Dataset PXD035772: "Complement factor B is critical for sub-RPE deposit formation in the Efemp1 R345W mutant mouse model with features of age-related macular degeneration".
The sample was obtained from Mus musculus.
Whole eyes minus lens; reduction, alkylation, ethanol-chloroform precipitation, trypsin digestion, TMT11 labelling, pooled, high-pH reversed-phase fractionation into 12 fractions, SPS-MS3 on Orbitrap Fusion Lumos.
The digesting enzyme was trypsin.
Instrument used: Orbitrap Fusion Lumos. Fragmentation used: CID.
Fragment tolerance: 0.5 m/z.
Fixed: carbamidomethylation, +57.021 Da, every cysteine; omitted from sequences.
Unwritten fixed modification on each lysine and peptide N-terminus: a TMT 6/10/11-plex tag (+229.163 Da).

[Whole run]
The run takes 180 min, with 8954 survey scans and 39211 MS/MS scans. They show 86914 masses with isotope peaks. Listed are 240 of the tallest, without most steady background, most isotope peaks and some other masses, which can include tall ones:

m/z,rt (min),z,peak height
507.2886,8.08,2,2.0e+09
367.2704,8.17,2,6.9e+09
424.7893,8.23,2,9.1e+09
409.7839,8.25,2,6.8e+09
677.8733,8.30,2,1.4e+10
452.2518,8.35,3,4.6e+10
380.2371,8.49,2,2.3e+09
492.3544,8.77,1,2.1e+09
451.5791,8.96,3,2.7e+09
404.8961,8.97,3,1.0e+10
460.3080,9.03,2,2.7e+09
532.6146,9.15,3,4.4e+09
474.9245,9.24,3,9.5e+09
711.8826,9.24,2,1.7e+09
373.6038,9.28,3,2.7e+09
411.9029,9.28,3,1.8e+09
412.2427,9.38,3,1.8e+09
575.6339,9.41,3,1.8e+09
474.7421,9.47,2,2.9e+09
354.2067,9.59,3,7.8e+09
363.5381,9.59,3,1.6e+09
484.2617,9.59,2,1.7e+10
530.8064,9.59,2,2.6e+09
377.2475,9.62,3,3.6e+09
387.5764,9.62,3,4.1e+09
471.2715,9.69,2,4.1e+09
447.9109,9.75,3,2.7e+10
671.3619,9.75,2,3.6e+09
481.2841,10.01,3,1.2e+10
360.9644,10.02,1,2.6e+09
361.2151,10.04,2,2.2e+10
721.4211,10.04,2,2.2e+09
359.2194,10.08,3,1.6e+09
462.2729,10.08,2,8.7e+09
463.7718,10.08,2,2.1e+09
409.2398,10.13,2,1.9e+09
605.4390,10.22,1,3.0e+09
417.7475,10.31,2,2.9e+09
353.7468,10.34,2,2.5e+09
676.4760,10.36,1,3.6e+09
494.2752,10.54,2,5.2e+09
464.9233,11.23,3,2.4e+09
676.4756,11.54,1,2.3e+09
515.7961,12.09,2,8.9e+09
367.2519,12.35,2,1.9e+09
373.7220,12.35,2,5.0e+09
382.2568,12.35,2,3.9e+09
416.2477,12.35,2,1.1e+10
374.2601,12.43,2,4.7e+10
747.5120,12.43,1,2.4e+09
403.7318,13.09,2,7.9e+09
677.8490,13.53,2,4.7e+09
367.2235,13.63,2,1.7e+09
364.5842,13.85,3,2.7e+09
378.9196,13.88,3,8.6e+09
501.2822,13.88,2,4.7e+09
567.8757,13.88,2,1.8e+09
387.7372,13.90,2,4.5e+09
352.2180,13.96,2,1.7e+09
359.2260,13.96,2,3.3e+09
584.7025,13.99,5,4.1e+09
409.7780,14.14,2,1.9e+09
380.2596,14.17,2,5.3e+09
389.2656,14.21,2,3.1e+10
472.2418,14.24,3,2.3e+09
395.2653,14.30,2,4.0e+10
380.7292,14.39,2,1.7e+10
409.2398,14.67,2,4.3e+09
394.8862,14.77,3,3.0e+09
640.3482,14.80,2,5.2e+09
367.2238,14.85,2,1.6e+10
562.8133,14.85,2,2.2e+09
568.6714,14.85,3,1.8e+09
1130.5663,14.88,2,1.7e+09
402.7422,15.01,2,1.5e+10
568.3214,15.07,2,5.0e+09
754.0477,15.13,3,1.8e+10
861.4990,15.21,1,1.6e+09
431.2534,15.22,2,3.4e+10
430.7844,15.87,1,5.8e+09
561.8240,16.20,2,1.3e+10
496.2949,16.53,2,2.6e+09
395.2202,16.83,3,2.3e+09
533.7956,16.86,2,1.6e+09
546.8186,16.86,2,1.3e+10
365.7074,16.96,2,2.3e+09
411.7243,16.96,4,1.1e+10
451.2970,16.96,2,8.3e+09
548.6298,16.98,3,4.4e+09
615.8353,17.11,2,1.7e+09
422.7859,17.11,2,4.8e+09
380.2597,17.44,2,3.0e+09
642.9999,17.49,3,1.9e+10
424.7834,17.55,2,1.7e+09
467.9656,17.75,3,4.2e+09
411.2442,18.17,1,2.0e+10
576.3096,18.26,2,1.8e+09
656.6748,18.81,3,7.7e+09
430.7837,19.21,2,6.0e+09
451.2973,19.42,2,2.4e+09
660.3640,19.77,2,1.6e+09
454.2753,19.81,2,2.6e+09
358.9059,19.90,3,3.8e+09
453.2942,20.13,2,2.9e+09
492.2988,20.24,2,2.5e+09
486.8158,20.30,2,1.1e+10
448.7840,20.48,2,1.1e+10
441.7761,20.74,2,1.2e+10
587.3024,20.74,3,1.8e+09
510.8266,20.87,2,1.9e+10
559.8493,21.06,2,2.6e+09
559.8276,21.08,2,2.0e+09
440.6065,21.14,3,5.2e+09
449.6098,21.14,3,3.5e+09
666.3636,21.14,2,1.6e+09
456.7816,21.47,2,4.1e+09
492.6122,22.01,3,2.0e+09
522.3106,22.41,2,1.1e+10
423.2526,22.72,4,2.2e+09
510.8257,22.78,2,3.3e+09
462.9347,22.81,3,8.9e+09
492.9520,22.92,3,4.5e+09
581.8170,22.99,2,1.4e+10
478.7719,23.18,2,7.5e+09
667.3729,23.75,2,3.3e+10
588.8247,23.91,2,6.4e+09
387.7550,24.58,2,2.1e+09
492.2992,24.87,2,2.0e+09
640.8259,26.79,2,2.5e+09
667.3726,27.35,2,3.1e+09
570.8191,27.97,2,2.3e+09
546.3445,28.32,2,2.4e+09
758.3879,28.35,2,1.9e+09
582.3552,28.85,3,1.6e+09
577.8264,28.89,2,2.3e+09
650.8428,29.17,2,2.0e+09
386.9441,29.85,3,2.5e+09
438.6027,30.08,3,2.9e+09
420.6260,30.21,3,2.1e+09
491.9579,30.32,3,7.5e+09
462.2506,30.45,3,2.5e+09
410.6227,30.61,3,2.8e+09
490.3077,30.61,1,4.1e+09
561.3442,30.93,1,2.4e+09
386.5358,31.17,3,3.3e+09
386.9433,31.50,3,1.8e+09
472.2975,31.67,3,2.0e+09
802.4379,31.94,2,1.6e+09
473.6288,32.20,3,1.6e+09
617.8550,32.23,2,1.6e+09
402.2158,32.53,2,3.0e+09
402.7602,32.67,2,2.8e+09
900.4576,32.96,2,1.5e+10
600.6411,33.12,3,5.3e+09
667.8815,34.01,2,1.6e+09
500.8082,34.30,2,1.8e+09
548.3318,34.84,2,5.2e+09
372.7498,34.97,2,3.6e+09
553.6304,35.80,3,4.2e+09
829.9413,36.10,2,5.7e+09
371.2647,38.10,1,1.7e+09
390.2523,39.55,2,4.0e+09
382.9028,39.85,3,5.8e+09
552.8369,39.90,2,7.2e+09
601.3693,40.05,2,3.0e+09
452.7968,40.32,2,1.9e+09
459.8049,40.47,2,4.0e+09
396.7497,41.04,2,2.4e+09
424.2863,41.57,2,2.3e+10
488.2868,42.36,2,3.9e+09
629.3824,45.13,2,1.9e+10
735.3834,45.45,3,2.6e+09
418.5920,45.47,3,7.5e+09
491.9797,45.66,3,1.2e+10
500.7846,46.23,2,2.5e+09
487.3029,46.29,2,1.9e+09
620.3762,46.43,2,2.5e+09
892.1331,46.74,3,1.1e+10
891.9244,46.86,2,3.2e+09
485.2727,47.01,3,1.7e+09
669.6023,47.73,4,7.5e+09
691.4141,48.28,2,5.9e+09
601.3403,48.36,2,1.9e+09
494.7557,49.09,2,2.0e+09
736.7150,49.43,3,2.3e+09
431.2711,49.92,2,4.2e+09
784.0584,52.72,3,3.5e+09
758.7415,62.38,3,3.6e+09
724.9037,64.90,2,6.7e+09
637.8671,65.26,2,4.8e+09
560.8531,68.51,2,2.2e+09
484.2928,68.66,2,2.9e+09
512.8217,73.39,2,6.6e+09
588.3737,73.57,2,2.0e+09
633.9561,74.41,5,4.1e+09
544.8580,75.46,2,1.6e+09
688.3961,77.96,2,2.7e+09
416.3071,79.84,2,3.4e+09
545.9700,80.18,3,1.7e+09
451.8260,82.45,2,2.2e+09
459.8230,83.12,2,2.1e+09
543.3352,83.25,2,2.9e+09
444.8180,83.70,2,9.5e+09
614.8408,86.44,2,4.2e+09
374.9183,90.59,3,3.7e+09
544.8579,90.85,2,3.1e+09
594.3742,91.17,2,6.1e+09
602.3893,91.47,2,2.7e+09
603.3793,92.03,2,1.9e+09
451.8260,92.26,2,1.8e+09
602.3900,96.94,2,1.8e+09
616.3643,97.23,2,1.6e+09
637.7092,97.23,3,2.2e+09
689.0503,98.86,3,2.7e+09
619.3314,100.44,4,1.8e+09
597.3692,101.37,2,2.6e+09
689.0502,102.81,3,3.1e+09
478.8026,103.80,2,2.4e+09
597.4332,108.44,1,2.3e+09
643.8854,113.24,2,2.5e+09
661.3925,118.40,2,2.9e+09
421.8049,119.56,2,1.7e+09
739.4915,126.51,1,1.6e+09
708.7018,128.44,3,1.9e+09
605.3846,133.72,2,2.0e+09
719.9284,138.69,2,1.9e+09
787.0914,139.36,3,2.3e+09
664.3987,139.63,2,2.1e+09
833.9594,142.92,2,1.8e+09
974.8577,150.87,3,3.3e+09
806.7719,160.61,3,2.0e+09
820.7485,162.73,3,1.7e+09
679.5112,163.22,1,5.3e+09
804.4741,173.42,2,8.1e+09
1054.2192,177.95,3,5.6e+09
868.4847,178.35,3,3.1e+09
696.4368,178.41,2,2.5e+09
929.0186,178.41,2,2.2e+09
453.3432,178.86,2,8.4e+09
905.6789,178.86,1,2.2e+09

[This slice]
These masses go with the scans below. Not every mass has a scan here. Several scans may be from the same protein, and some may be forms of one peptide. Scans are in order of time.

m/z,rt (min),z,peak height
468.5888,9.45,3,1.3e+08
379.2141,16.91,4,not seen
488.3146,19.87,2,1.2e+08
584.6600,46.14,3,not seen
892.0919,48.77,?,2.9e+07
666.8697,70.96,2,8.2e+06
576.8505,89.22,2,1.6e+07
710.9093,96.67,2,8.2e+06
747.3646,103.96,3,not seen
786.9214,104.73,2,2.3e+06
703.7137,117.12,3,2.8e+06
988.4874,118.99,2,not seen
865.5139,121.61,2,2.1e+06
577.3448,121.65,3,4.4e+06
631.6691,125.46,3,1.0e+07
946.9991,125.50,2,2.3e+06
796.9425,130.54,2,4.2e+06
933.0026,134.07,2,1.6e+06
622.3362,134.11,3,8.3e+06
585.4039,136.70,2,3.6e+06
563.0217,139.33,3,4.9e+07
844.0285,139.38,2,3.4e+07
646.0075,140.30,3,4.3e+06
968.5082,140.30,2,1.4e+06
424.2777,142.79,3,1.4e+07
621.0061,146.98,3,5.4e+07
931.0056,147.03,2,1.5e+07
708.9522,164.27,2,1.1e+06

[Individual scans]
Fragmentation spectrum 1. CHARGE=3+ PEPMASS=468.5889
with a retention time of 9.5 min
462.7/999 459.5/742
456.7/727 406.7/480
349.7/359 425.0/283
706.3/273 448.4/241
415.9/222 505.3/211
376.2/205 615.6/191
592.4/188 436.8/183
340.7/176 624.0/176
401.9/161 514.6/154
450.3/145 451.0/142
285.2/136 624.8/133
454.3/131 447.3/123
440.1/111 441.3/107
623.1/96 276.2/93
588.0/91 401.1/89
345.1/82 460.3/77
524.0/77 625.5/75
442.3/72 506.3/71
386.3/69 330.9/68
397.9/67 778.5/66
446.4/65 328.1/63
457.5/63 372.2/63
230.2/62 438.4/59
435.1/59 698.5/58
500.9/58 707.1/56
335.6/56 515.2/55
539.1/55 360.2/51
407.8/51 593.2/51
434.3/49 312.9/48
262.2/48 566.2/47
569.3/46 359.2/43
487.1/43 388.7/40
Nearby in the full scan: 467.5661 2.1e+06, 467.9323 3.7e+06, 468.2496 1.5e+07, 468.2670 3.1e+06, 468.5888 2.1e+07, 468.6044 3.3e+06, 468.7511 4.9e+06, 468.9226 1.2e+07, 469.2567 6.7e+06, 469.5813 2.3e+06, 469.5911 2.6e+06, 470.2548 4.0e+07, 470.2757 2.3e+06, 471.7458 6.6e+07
Candidates: {"THTENSEK": "99%"}
Source protein: Golgi resident protein GCP60 (Acbd3, Q8BMP6)
Peak annotations:
285.2  b3²⁺
340.7  b4-H2O²⁺
349.7  b4²⁺
376.2  y1
406.7  b5²⁺
450.3  b6²⁺ or b2-H2O
462.7  precursor-H2O³⁺
505.3  y2
506.3  y2 M+1
569.3  b3
592.4  y3
593.2  y3 M+1
698.5  b4
706.3  y4
707.1  y4 M+1

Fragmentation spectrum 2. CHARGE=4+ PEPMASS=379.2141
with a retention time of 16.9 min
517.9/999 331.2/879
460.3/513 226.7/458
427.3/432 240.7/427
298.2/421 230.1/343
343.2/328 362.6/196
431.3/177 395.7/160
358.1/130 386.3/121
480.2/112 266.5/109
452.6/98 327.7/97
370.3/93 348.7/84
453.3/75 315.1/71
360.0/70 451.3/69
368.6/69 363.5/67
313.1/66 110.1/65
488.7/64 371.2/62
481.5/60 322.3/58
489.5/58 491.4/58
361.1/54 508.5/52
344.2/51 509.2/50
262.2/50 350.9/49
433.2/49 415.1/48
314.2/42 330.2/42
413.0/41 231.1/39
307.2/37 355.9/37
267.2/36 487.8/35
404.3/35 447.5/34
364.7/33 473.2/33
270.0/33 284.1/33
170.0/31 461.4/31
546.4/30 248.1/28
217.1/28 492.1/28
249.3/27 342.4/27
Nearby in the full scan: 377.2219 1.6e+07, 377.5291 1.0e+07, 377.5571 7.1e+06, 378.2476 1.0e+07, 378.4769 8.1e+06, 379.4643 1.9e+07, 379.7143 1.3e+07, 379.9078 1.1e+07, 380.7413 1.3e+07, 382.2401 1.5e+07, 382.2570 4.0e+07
Candidates: {"LHDEEERK": "99%"}
Source protein: Junction-mediating and regulatory protein (Jmy, A0A0R4J0V4)
Peak annotations:
110.1  H immonium
240.7  b2²⁺
298.2  b3²⁺
331.2  y3²⁺
343.2  b1
358.1  y1-H2O
362.6  b4²⁺
395.7  y4²⁺
427.3  b5²⁺
460.3  y5²⁺
480.2  b2
517.9  y6²⁺

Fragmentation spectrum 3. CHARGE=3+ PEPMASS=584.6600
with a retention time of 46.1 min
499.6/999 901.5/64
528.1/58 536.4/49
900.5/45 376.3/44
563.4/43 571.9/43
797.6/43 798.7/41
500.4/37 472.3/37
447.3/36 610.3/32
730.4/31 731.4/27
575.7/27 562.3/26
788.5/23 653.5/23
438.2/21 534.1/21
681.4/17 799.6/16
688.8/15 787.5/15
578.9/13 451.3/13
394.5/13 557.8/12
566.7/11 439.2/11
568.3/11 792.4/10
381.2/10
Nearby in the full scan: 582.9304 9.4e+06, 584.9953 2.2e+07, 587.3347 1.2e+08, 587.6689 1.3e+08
Candidates: {"ERAEVEQAYAK": "99%"}
Source protein: Cdc42-interacting protein 4 (Trip10, Q8CJ53)
Peak annotations:
376.3  y1
447.3  y2
472.3  b6²⁺
536.4  b7²⁺
571.9  b8²⁺
610.3  y3
653.5  b9²⁺

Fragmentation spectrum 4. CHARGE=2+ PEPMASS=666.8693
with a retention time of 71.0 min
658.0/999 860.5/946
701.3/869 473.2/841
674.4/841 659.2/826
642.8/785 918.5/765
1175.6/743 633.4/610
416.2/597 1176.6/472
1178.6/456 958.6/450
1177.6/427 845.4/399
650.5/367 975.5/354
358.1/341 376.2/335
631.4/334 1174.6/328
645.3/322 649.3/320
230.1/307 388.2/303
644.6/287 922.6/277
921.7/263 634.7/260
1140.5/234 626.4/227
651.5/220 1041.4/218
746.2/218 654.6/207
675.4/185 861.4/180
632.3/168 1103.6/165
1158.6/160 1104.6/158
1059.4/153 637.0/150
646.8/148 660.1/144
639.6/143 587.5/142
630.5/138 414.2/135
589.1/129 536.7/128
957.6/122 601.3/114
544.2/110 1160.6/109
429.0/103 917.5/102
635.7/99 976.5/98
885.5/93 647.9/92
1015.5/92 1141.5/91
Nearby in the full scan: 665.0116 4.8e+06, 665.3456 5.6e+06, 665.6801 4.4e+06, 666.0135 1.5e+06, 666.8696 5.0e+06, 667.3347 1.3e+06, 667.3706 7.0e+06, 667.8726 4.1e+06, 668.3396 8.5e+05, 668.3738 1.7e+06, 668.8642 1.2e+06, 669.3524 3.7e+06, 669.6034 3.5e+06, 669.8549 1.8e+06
Candidates: {"QDADSVITVR": "99%"}
Source protein: Golgi resident protein GCP60 (Acbd3, Q8BMP6)
Peak annotations:
358.1  b1
473.2  b2
544.2  b3
587.5  y5
631.4  a4
658.0  precursor-H2O²⁺
674.4  y6
675.4  y6 M+1
746.2  b5
845.4  b6
860.5  y8
861.4  y8 M+1
958.6  b7
975.5  y9
976.5  y9 M+1
1059.4  b8
1140.5  b9-H2O
1141.5  b9-H2O M+1
1158.6  b9

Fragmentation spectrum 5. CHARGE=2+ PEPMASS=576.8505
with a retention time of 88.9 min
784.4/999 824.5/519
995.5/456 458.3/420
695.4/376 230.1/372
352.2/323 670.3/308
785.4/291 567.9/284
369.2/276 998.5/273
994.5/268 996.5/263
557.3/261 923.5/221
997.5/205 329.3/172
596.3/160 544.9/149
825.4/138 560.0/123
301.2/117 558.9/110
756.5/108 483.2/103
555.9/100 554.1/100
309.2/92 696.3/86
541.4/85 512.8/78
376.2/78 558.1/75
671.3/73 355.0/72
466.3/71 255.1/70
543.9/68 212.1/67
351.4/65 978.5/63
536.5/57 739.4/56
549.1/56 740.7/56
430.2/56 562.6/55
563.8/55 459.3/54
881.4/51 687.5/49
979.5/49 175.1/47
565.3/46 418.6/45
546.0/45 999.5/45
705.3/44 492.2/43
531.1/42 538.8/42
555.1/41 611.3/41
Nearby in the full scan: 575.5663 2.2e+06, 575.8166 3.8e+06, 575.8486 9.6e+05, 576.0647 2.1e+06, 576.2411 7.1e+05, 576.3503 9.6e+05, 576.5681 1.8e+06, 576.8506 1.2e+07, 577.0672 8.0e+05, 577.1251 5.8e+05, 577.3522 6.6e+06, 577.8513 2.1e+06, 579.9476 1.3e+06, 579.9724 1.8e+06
Candidates: {"VEVLNPPR": "99%"}
Source protein: Ubiquitin-like domain-containing CTD phosphatase 1 (Ublcp1, Q8BGR9)
Peak annotations:
175.1  y1
255.1  y2-NH3
301.2  a1
329.3  b1
352.2  y3-NH3
369.2  y3
430.2  a2
458.3  b2
459.3  b2 M+1
466.3  y4-NH3
483.2  y4
557.3  b3
558.1  b3 M+1
567.9  precursor-H2O²⁺
596.3  y5
670.3  b4
671.3  b4 M+1
695.4  y6
696.3  y6 M+1
784.4  b5
785.4  b5 M+1
824.5  y7
825.4  y7 M+1
881.4  b6
978.5  b7
979.5  b7 M+1

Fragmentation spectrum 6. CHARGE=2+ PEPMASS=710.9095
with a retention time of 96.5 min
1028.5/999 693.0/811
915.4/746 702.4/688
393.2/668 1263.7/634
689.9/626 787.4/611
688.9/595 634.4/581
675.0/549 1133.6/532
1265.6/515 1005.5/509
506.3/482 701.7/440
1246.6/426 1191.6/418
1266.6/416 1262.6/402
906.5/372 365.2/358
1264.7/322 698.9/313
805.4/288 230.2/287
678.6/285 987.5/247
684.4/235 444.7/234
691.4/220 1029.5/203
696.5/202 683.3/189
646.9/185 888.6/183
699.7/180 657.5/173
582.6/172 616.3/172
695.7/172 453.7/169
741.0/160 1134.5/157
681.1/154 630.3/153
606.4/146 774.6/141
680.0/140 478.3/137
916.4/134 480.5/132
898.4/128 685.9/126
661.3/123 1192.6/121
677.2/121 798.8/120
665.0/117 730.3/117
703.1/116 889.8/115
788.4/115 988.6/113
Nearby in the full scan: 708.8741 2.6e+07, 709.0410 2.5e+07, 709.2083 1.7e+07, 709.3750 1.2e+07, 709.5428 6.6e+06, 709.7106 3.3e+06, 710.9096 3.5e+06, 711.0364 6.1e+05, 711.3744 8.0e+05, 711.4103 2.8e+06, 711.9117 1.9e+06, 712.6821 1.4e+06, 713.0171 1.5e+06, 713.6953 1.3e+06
Candidates: {"YLQGNTVQLR": "99%"}
Source protein: Vasorin (Vasn, Q9CZT5)
Peak annotations:
365.2  a1
393.2  b1
478.3  a2
506.3  b2
606.4  a3
616.3  y5 or b3-H2O
634.4  b3
691.4  b4
701.7  precursor-H2O²⁺
730.3  y6
787.4  y7
805.4  b5
898.4  y8-NH3
906.5  b6
915.4  y8
916.4  y8 M+1
987.5  b7-H2O
988.6  b7-H2O M+1
1005.5  b7
1028.5  y9
1029.5  y9 M+1
1133.6  b8
1134.5  b8 M+1
1246.6  b9

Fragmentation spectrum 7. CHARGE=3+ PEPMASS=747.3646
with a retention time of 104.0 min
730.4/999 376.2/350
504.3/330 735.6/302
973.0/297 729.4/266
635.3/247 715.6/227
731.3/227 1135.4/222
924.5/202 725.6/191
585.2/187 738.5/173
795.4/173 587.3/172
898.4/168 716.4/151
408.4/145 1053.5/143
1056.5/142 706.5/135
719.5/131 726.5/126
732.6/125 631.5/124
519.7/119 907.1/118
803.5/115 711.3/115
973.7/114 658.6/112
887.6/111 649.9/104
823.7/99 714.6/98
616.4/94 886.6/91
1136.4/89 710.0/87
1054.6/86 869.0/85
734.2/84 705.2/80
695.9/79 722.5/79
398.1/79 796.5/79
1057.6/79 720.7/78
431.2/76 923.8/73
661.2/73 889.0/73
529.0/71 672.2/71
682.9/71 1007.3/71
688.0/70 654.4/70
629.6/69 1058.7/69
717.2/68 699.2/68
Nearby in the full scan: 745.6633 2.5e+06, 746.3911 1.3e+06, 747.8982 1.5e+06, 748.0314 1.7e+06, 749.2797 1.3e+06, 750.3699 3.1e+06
Candidates: {"QSADVPAGTMEECMQK": "99%"}
Source protein: DnaJ homolog subfamily C member 24 (Dnajc24, Q91ZF0)
Peak annotations:
376.2  y1
504.3  y2
529.0  b9²⁺
635.3  y3
649.9  b11-H2O²⁺
672.2  y9²⁺
730.4  b5
731.3  b5 M+1
795.4  y4
803.5  b13²⁺
869.0  b14²⁺
898.4  b7 or y14²⁺
923.8  b15-H2O²⁺
924.5  y5
1053.5  y6
1054.6  y6 M+1
1056.5  b9
1057.6  b9 M+1

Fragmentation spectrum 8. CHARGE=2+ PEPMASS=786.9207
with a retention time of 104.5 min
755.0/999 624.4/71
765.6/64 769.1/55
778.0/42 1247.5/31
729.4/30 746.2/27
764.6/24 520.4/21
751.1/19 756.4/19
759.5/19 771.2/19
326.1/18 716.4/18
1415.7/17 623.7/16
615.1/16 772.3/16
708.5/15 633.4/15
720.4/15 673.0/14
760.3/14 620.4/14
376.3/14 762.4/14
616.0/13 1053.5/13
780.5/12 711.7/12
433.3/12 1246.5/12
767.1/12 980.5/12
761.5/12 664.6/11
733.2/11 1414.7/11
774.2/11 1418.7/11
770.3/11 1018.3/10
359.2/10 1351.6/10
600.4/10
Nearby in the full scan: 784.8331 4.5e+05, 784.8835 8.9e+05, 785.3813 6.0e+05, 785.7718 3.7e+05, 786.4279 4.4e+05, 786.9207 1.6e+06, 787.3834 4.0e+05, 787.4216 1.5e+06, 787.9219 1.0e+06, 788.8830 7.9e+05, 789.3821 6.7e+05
Candidates: {"ESM(ox)AEFLSGK": "90%"}
Source protein: Sterile alpha motif domain-containing protein 9-like (Samd9l, Q69Z37)
Peak annotations:
520.4  y3
778.0  precursor-H2O²⁺

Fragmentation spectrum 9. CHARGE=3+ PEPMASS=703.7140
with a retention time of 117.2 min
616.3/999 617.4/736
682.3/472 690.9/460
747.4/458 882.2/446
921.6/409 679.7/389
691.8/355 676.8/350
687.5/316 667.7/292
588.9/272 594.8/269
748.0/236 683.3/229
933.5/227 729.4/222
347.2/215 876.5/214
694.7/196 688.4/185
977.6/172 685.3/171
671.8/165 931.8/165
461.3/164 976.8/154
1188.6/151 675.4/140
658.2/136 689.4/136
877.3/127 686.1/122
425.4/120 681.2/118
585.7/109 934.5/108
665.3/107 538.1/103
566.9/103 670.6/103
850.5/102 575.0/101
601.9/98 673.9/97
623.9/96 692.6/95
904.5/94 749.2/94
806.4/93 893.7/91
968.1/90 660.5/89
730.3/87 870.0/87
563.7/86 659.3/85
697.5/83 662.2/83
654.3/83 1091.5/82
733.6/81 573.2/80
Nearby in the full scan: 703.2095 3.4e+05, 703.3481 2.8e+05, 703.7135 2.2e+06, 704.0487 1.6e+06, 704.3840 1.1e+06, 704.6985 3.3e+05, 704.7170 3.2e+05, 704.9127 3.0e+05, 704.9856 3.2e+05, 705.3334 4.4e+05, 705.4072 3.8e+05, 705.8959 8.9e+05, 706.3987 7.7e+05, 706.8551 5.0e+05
Candidates: {"RTYVTAPGTGFLPGDTAR": "99%"}
Source protein: tRNA N6-adenosine threonylcarbamoyltransferase (Osgep, Q8BWU5)
Peak annotations:
347.2  y3
461.3  b6²⁺
588.9  b9²⁺
594.8  y12²⁺
616.3  y6
690.9  b11²⁺
729.4  y7
730.3  y7 M+1
747.4  b12²⁺
850.5  b5
876.5  y8
877.3  y8 M+1
882.2  b15²⁺
904.5  b6-NH3
921.6  b6
933.5  y9
934.5  y9 M+1
968.1  b17²⁺
1091.5  y11
1188.6  y12

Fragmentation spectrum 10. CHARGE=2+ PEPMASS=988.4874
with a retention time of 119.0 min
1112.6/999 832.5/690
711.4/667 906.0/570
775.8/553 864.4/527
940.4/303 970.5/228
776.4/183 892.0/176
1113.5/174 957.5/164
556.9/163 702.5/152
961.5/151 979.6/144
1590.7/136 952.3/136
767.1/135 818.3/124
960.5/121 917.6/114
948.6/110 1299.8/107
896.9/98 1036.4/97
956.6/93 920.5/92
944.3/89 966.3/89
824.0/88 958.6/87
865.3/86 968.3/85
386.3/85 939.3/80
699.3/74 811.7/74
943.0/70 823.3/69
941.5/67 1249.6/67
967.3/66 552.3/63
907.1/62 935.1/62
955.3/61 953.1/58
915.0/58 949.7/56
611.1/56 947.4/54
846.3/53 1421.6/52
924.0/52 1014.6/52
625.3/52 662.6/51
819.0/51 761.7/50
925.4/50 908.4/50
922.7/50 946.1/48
Candidates: {"RPQTVEGDHGDEIFF": "99%"}
Source protein: Carboxylesterase 1C (Ces1c, P23953)
Peak annotations:
386.3  b1
556.9  b8²⁺
625.3  b9²⁺
711.4  b11²⁺
775.8  b12²⁺
811.7  b5
832.5  b13²⁺
846.3  y7-H2O
864.4  y7
865.3  y7 M+1
906.0  b14²⁺
940.4  b6
941.5  b6 M+1
1036.4  y9
1112.6  b8
1113.5  b8 M+1
1249.6  b9
1421.6  b11
1590.7  y14

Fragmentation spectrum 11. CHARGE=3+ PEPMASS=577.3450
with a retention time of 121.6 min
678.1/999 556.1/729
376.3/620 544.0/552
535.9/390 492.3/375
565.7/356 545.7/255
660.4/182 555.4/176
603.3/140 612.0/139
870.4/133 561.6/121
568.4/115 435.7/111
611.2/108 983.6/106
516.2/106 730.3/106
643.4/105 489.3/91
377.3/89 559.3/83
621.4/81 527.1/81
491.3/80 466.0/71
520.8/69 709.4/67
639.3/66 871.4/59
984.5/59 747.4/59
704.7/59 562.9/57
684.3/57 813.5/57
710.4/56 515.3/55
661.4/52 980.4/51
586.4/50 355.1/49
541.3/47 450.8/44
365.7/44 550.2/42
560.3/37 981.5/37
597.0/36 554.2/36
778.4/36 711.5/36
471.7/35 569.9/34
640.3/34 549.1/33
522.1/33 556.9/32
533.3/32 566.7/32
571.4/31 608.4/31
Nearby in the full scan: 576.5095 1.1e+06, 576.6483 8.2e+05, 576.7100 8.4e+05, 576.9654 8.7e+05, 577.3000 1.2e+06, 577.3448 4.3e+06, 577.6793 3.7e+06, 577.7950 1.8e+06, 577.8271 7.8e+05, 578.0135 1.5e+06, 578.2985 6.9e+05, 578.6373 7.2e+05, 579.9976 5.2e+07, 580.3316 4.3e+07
Candidates: {"QVQVEGLSGNIK": "99%"}
Source protein: Glutamate receptor 2 (Gria2, P23819)
Peak annotations:
376.3  y1
377.3  y1 M+1
435.7  b6²⁺
489.3  y2
492.3  b7²⁺
527.1  b8-H2O²⁺
535.9  b8²⁺
555.4  b9-H2O²⁺
568.4  b3-NH3
586.4  y3-NH3
603.3  y3
621.4  b10²⁺
643.4  y4-NH3
660.4  y4
661.4  y4 M+1
678.1  b11²⁺
684.3  b4
730.3  y5-NH3
747.4  y5
813.5  b5
870.4  b6
871.4  b6 M+1
983.6  b7
984.5  b7 M+1

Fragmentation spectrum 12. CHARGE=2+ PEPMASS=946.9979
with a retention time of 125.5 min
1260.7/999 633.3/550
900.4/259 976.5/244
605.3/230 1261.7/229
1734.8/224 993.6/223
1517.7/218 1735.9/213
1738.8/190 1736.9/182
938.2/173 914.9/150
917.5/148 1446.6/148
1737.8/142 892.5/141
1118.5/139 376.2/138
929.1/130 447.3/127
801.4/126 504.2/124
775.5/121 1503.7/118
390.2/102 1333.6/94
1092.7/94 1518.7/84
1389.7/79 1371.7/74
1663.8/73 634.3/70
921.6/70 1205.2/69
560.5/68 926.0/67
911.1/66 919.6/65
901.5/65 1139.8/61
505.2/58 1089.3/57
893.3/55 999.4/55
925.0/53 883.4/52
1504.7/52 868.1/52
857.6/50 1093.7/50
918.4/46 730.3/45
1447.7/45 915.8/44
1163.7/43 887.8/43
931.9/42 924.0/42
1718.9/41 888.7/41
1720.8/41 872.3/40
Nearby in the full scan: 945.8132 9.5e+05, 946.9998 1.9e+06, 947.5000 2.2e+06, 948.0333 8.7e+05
Candidates: {"CNEPAVW(diox)SQLAK": "90%"}
Source protein: Clathrin heavy chain 1 (Cltc, Q68FD5)
Peak annotations:
376.2  y1
390.2  b1
447.3  y2
504.2  b2
560.5  y3
605.3  a3
633.3  b3
634.3  b3 M+1
730.3  b4
775.5  y5
801.4  b5
872.3  a6
883.4  b6-NH3
900.4  b6
901.5  b6 M+1
938.2  precursor-H2O²⁺
976.5  y6-NH3
993.6  y6
1092.7  y7
1093.7  y7 M+1
1118.5  b7
1163.7  y8
1260.7  y9
1261.7  y9 M+1
1333.6  b9
1371.7  y10-H2O
1389.7  y10
1446.6  b10
1447.7  b10 M+1
1503.7  y11
1504.7  y11 M+1
1517.7  b11
1518.7  b11 M+1

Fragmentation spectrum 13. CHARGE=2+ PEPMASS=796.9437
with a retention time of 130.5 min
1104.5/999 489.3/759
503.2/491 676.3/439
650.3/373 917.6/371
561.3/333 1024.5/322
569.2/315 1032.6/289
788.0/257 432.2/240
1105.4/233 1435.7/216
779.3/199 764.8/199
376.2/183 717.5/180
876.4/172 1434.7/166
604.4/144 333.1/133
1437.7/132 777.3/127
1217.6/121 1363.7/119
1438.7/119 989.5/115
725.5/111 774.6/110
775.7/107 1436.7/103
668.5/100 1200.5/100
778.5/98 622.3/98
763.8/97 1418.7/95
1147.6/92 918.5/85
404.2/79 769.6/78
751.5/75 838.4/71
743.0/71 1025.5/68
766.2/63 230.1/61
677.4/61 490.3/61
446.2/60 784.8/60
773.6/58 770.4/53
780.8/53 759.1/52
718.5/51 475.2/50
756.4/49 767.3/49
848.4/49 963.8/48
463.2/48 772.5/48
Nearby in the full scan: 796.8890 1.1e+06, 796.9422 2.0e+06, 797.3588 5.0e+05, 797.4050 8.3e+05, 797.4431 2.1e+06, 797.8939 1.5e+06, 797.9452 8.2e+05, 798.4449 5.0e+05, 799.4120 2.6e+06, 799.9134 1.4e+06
Candidates: {"SEDDTVLDLK": "99%"}
Source protein: Ubiquitin-like domain-containing CTD phosphatase 1 (Ublcp1, Q8BGR9)
Peak annotations:
376.2  y1
446.2  b2
489.3  y2
490.3  y2 M+1
561.3  b3
604.4  y3
676.3  b4
677.4  b4 M+1
717.5  y4
718.5  y4 M+1
777.3  b5
788.0  precursor-H2O²⁺
848.4  a6
876.4  b6
917.6  y6
918.5  y6 M+1
989.5  b7
1032.6  y7
1104.5  b8
1105.4  b8 M+1
1147.6  y8
1217.6  b9

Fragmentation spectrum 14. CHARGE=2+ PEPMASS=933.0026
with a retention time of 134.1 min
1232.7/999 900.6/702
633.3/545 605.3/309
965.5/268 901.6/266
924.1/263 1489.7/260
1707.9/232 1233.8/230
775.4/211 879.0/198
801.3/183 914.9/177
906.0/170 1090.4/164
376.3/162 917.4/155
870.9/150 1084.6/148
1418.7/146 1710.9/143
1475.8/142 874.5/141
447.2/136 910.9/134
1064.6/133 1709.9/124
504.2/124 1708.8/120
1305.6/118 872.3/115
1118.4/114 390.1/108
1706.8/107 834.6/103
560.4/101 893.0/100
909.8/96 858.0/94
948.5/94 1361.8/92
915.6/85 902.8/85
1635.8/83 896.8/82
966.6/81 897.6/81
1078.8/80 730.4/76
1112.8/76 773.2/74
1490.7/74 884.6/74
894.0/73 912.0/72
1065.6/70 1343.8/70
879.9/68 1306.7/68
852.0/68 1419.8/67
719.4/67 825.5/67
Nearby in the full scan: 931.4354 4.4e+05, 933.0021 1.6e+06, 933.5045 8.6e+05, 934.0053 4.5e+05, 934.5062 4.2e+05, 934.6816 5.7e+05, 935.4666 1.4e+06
Relative to scan 12, the neutral mass is about 27.99 Da lighter. Shared peaks include that scan's b3, b4, b5, b6, y1, y2, y3 and y5. Shifted by that mass: scan 12's b7 to 1090.4, b9 to 1305.6, b10 to 1418.7, b11 to 1489.7, y6 to 965.5.
Candidates: {"CNEPAVW(kyn)SQLAK": "90%"}
Source protein: Clathrin heavy chain 1 (Cltc, Q68FD5)
Peak annotations:
376.3  y1
390.1  b1
447.2  y2
504.2  b2
560.4  y3
605.3  a3
633.3  b3
730.4  b4
773.2  a5
775.4  y5
801.3  b5
900.6  b6
901.6  b6 M+1
924.1  precursor-H2O²⁺
948.5  y6-NH3
965.5  y6
966.6  y6 M+1
1064.6  y7
1065.6  y7 M+1
1090.4  b7
1232.7  y9
1233.8  y9 M+1
1305.6  b9
1306.7  b9 M+1
1343.8  y10-H2O
1361.8  y10
1418.7  b10
1419.8  b10 M+1
1475.8  y11
1489.7  b11
1490.7  b11 M+1

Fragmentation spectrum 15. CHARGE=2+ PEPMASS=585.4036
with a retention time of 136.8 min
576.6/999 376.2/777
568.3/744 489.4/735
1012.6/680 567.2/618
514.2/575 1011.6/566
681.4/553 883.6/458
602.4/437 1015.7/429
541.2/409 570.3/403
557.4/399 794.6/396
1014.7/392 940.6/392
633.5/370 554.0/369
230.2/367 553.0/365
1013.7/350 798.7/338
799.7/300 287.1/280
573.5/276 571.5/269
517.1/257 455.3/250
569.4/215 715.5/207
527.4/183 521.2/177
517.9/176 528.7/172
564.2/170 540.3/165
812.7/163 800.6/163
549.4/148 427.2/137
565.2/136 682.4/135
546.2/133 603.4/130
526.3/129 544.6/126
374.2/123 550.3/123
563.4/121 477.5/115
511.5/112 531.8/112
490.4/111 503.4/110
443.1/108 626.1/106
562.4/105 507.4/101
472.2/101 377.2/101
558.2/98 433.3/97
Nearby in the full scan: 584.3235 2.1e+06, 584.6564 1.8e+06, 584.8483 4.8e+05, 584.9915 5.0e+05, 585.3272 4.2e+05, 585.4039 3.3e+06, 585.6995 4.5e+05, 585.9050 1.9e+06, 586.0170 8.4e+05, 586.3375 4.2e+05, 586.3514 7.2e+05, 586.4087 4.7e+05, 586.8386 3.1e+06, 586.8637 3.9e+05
Candidates: {"GPALLIK": "95%"}
Source protein: Sterile alpha motif domain-containing protein 9-like (Samd9l, Q69Z37)
Peak annotations:
287.1  b1
376.2  y1
377.2  y1 M+1
427.2  a3
455.3  b3
489.4  y2
490.4  y2 M+1
540.3  a4
568.3  b4
569.4  b4 M+1
576.6  precursor-H2O²⁺
602.4  y3
603.4  y3 M+1
681.4  b5
682.4  b5 M+1
715.5  y4
794.6  b6
883.6  y6

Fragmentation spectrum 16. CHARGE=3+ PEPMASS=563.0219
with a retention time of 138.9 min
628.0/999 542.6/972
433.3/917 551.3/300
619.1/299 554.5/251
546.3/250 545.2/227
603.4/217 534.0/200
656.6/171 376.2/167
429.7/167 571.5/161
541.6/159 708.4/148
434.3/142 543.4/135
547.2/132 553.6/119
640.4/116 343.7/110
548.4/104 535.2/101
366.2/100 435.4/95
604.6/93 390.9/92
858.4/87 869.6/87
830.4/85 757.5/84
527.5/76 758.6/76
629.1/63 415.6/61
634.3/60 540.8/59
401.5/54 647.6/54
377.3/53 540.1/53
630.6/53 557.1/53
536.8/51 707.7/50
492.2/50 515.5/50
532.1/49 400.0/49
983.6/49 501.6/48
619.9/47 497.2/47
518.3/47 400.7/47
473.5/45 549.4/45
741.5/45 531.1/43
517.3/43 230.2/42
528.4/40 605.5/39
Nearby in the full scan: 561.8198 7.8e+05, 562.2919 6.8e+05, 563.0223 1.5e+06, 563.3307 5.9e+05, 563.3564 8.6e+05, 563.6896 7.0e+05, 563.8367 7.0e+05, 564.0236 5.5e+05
Candidates: {"VVVITGANTGIGK": "99%"}
Source protein: Retinol dehydrogenase 12 (Rdh12, Q8BYK4)
Peak annotations:
376.2  y1
377.3  y1 M+1
390.9  b6-H2O²⁺
433.3  y2
434.3  y2 M+1
527.5  b3
534.0  b9-H2O²⁺
542.6  b9²⁺
546.3  y3
571.5  b10²⁺
603.4  y4
619.1  b11-H2O²⁺
628.0  b11²⁺
630.6  y11²⁺
640.4  b4
656.6  b12²⁺
741.5  b5
869.6  b7
983.6  b8

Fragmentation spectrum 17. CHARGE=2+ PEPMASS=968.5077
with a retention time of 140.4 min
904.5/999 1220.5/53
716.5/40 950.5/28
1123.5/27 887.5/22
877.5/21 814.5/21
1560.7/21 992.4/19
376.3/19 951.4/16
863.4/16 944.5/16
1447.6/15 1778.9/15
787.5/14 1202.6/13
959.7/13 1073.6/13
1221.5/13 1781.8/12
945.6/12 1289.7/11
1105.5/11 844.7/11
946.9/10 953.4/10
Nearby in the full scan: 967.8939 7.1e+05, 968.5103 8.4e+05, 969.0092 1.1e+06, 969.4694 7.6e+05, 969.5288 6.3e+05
Candidates: {"CEQSEELDNLIK": "90%"}
Source protein: Sciellin (Scel, Q9EQG3)
Peak annotations:
376.3  y1
716.5  y4
814.5  y5-NH3
992.4  b6
1105.5  b7
1220.5  b8
1221.5  b8 M+1
1447.6  b10
1560.7  b11

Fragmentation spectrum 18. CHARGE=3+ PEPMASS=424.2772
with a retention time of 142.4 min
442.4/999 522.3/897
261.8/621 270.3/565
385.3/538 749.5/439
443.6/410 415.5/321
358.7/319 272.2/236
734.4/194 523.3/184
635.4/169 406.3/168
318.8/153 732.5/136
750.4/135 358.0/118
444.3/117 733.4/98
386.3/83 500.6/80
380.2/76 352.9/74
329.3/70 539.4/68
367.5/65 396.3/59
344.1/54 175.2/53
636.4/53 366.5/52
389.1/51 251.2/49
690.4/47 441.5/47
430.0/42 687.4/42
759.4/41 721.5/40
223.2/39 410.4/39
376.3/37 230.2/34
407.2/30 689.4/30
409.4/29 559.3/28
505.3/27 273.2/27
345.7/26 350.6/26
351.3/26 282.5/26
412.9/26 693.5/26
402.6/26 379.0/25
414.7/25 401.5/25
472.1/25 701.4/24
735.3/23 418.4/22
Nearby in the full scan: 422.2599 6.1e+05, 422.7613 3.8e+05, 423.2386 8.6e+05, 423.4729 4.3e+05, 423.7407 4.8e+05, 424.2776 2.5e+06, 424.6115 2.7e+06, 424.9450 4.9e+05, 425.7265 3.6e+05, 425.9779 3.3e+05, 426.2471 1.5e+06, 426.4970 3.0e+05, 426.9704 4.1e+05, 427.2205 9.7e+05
Candidates: {"VLPPLHLPR": "99%"}
Source protein: Vasorin (Vasn, Q9CZT5)
Peak annotations:
175.2  y1
261.8  y4²⁺
270.3  b3²⁺
272.2  y2
318.8  b4²⁺
329.3  b1
385.3  y3
386.3  y3 M+1
415.5  y7²⁺
442.4  b2
500.6  b7²⁺
522.3  y4
523.3  y4 M+1
539.4  b3
635.4  y5
732.5  y6
749.5  b5
750.4  b5 M+1

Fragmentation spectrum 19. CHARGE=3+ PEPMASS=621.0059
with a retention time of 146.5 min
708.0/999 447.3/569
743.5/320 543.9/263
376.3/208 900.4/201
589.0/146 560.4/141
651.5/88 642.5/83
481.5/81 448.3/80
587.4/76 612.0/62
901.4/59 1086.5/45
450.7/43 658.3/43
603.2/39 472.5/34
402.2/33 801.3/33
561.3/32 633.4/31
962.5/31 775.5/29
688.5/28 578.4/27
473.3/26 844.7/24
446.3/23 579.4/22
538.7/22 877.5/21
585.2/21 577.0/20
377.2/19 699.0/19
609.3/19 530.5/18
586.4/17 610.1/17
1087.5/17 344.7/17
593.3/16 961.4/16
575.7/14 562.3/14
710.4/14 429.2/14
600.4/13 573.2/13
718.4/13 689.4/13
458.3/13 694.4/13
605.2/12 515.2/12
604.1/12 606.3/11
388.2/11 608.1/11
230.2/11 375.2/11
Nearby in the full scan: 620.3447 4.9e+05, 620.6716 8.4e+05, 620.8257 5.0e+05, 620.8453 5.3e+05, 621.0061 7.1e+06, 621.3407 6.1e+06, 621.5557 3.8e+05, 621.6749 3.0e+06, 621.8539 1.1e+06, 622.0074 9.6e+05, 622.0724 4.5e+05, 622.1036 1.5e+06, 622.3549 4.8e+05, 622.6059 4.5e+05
Relative to scan 14, the neutral mass is about 3.99 Da lighter. Shared peaks include that scan's b3, b5, b6, y1, y2, y3 and y5. Moved by the same mass: that scan's b7 to 1086.5.
Candidates: {"CNEPAVWSQLAK": "99%"}
Source protein: Clathrin heavy chain 1 (Cltc, Q68FD5)
Peak annotations:
376.3  y1
377.2  y1 M+1
447.3  y2
448.3  y2 M+1
450.7  b6²⁺
481.5  y6²⁺
543.9  b7²⁺
560.4  y3
561.3  y3 M+1
578.4  b8-H2O²⁺
587.4  b8²⁺
633.4  b3
642.5  b9-H2O²⁺
651.5  b9²⁺
688.5  y4
689.4  y4 M+1
708.0  b10²⁺
743.5  b11²⁺
775.5  y5
801.3  b5
900.4  b6
901.4  b6 M+1
1086.5  b7
1087.5  b7 M+1

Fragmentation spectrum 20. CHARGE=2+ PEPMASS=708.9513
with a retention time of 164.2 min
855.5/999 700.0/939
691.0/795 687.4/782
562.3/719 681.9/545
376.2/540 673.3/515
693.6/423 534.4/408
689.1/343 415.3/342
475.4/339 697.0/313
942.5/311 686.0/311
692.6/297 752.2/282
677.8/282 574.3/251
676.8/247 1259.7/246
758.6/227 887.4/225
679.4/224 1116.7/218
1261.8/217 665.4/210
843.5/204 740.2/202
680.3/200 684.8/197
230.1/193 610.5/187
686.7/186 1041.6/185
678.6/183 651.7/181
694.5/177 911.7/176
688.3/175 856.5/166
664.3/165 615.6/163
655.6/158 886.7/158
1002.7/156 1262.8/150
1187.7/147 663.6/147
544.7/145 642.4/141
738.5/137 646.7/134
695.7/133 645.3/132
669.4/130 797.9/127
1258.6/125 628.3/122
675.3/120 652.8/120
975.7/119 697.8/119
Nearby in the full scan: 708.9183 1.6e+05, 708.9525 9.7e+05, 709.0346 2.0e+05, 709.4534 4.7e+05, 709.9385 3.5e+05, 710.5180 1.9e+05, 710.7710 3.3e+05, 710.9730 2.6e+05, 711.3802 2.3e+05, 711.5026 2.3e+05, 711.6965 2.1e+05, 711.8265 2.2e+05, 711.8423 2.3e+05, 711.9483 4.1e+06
Candidates: {"ANFPALVVK": "99%"}
Source protein: Trifunctional purine biosynthetic protein adenosine-3 (Gart, Q64737)
Peak annotations:
376.2  y1
415.3  b2
475.4  y2
534.4  a3
562.3  b3
574.3  y3
642.4  b4-NH3
687.4  y4
688.3  y4 M+1
700.0  precursor-H2O²⁺
758.6  y5
843.5  b6
855.5  y6
856.5  y6 M+1
942.5  b7
1002.7  y7
1041.6  b8
1116.7  y8

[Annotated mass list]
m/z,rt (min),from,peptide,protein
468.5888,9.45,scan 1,THTENSEK,Acbd3
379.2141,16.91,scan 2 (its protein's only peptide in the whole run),LHDEEERK,Jmy (rests on one peptide)
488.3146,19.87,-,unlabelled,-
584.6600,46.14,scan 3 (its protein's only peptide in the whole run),ERAEVEQAYAK,Trip10 (rests on one peptide)
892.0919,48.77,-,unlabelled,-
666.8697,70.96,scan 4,QDADSVITVR,Acbd3
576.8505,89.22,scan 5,VEVLNPPR,Ublcp1
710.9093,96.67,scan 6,YLQGNTVQLR,Vasn
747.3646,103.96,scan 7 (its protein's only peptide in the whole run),QSADVPAGTMEECMQK,Dnajc24 (rests on one peptide)
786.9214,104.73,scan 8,ESM(ox)AEFLSGK,Samd9l
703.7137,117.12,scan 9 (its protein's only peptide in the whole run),RTYVTAPGTGFLPGDTAR,Osgep (rests on one peptide)
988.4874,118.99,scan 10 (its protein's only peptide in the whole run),RPQTVEGDHGDEIFF,Ces1c (rests on one peptide)
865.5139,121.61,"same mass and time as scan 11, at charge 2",QVQVEGLSGNIK,Gria2
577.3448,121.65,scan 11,QVQVEGLSGNIK,Gria2
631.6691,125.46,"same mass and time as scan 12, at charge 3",CNEPAVW(diox)SQLAK,Cltc
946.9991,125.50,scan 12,CNEPAVW(diox)SQLAK,Cltc
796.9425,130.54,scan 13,SEDDTVLDLK,Ublcp1
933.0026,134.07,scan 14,CNEPAVW(kyn)SQLAK,Cltc
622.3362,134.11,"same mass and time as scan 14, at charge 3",CNEPAVW(kyn)SQLAK,Cltc
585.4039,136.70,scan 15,GPALLIK,Samd9l
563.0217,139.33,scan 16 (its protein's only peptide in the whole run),VVVITGANTGIGK,Rdh12 (rests on one peptide)
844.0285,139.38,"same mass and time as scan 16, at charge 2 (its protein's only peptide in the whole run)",VVVITGANTGIGK,Rdh12 (rests on one peptide)
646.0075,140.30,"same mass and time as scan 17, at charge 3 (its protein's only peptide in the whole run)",CEQSEELDNLIK,Scel (rests on one peptide)
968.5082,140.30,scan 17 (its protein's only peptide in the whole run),CEQSEELDNLIK,Scel (rests on one peptide)
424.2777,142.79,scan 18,VLPPLHLPR,Vasn
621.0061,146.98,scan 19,CNEPAVWSQLAK,Cltc
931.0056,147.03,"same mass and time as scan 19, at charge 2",CNEPAVWSQLAK,Cltc
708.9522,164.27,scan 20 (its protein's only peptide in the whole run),ANFPALVVK,Gart (rests on one peptide)

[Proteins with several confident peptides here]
- Scans 1 and 4: 2 peptides of Golgi resident protein GCP60 (Acbd3, Q8BMP6). These scans cover residues 337-344 and 386-395 of its 525 residues.
- Scans 5 and 13: 2 peptides of Ubiquitin-like domain-containing CTD phosphatase 1 (Ublcp1, Q8BGR9). These scans cover residues 20-29 and 127-134 of its 318 residues.
- Scans 6 and 18: 2 peptides of Vasorin (Vasn, Q9CZT5). These scans cover residues 163-171 and 484-493 of its 673 residues.
- Scans 8 and 15: 2 peptides of Sterile alpha motif domain-containing protein 9-like (Samd9l, Q69Z37). These scans cover residues 63-69 and 1199-1208 of its 1561 residues.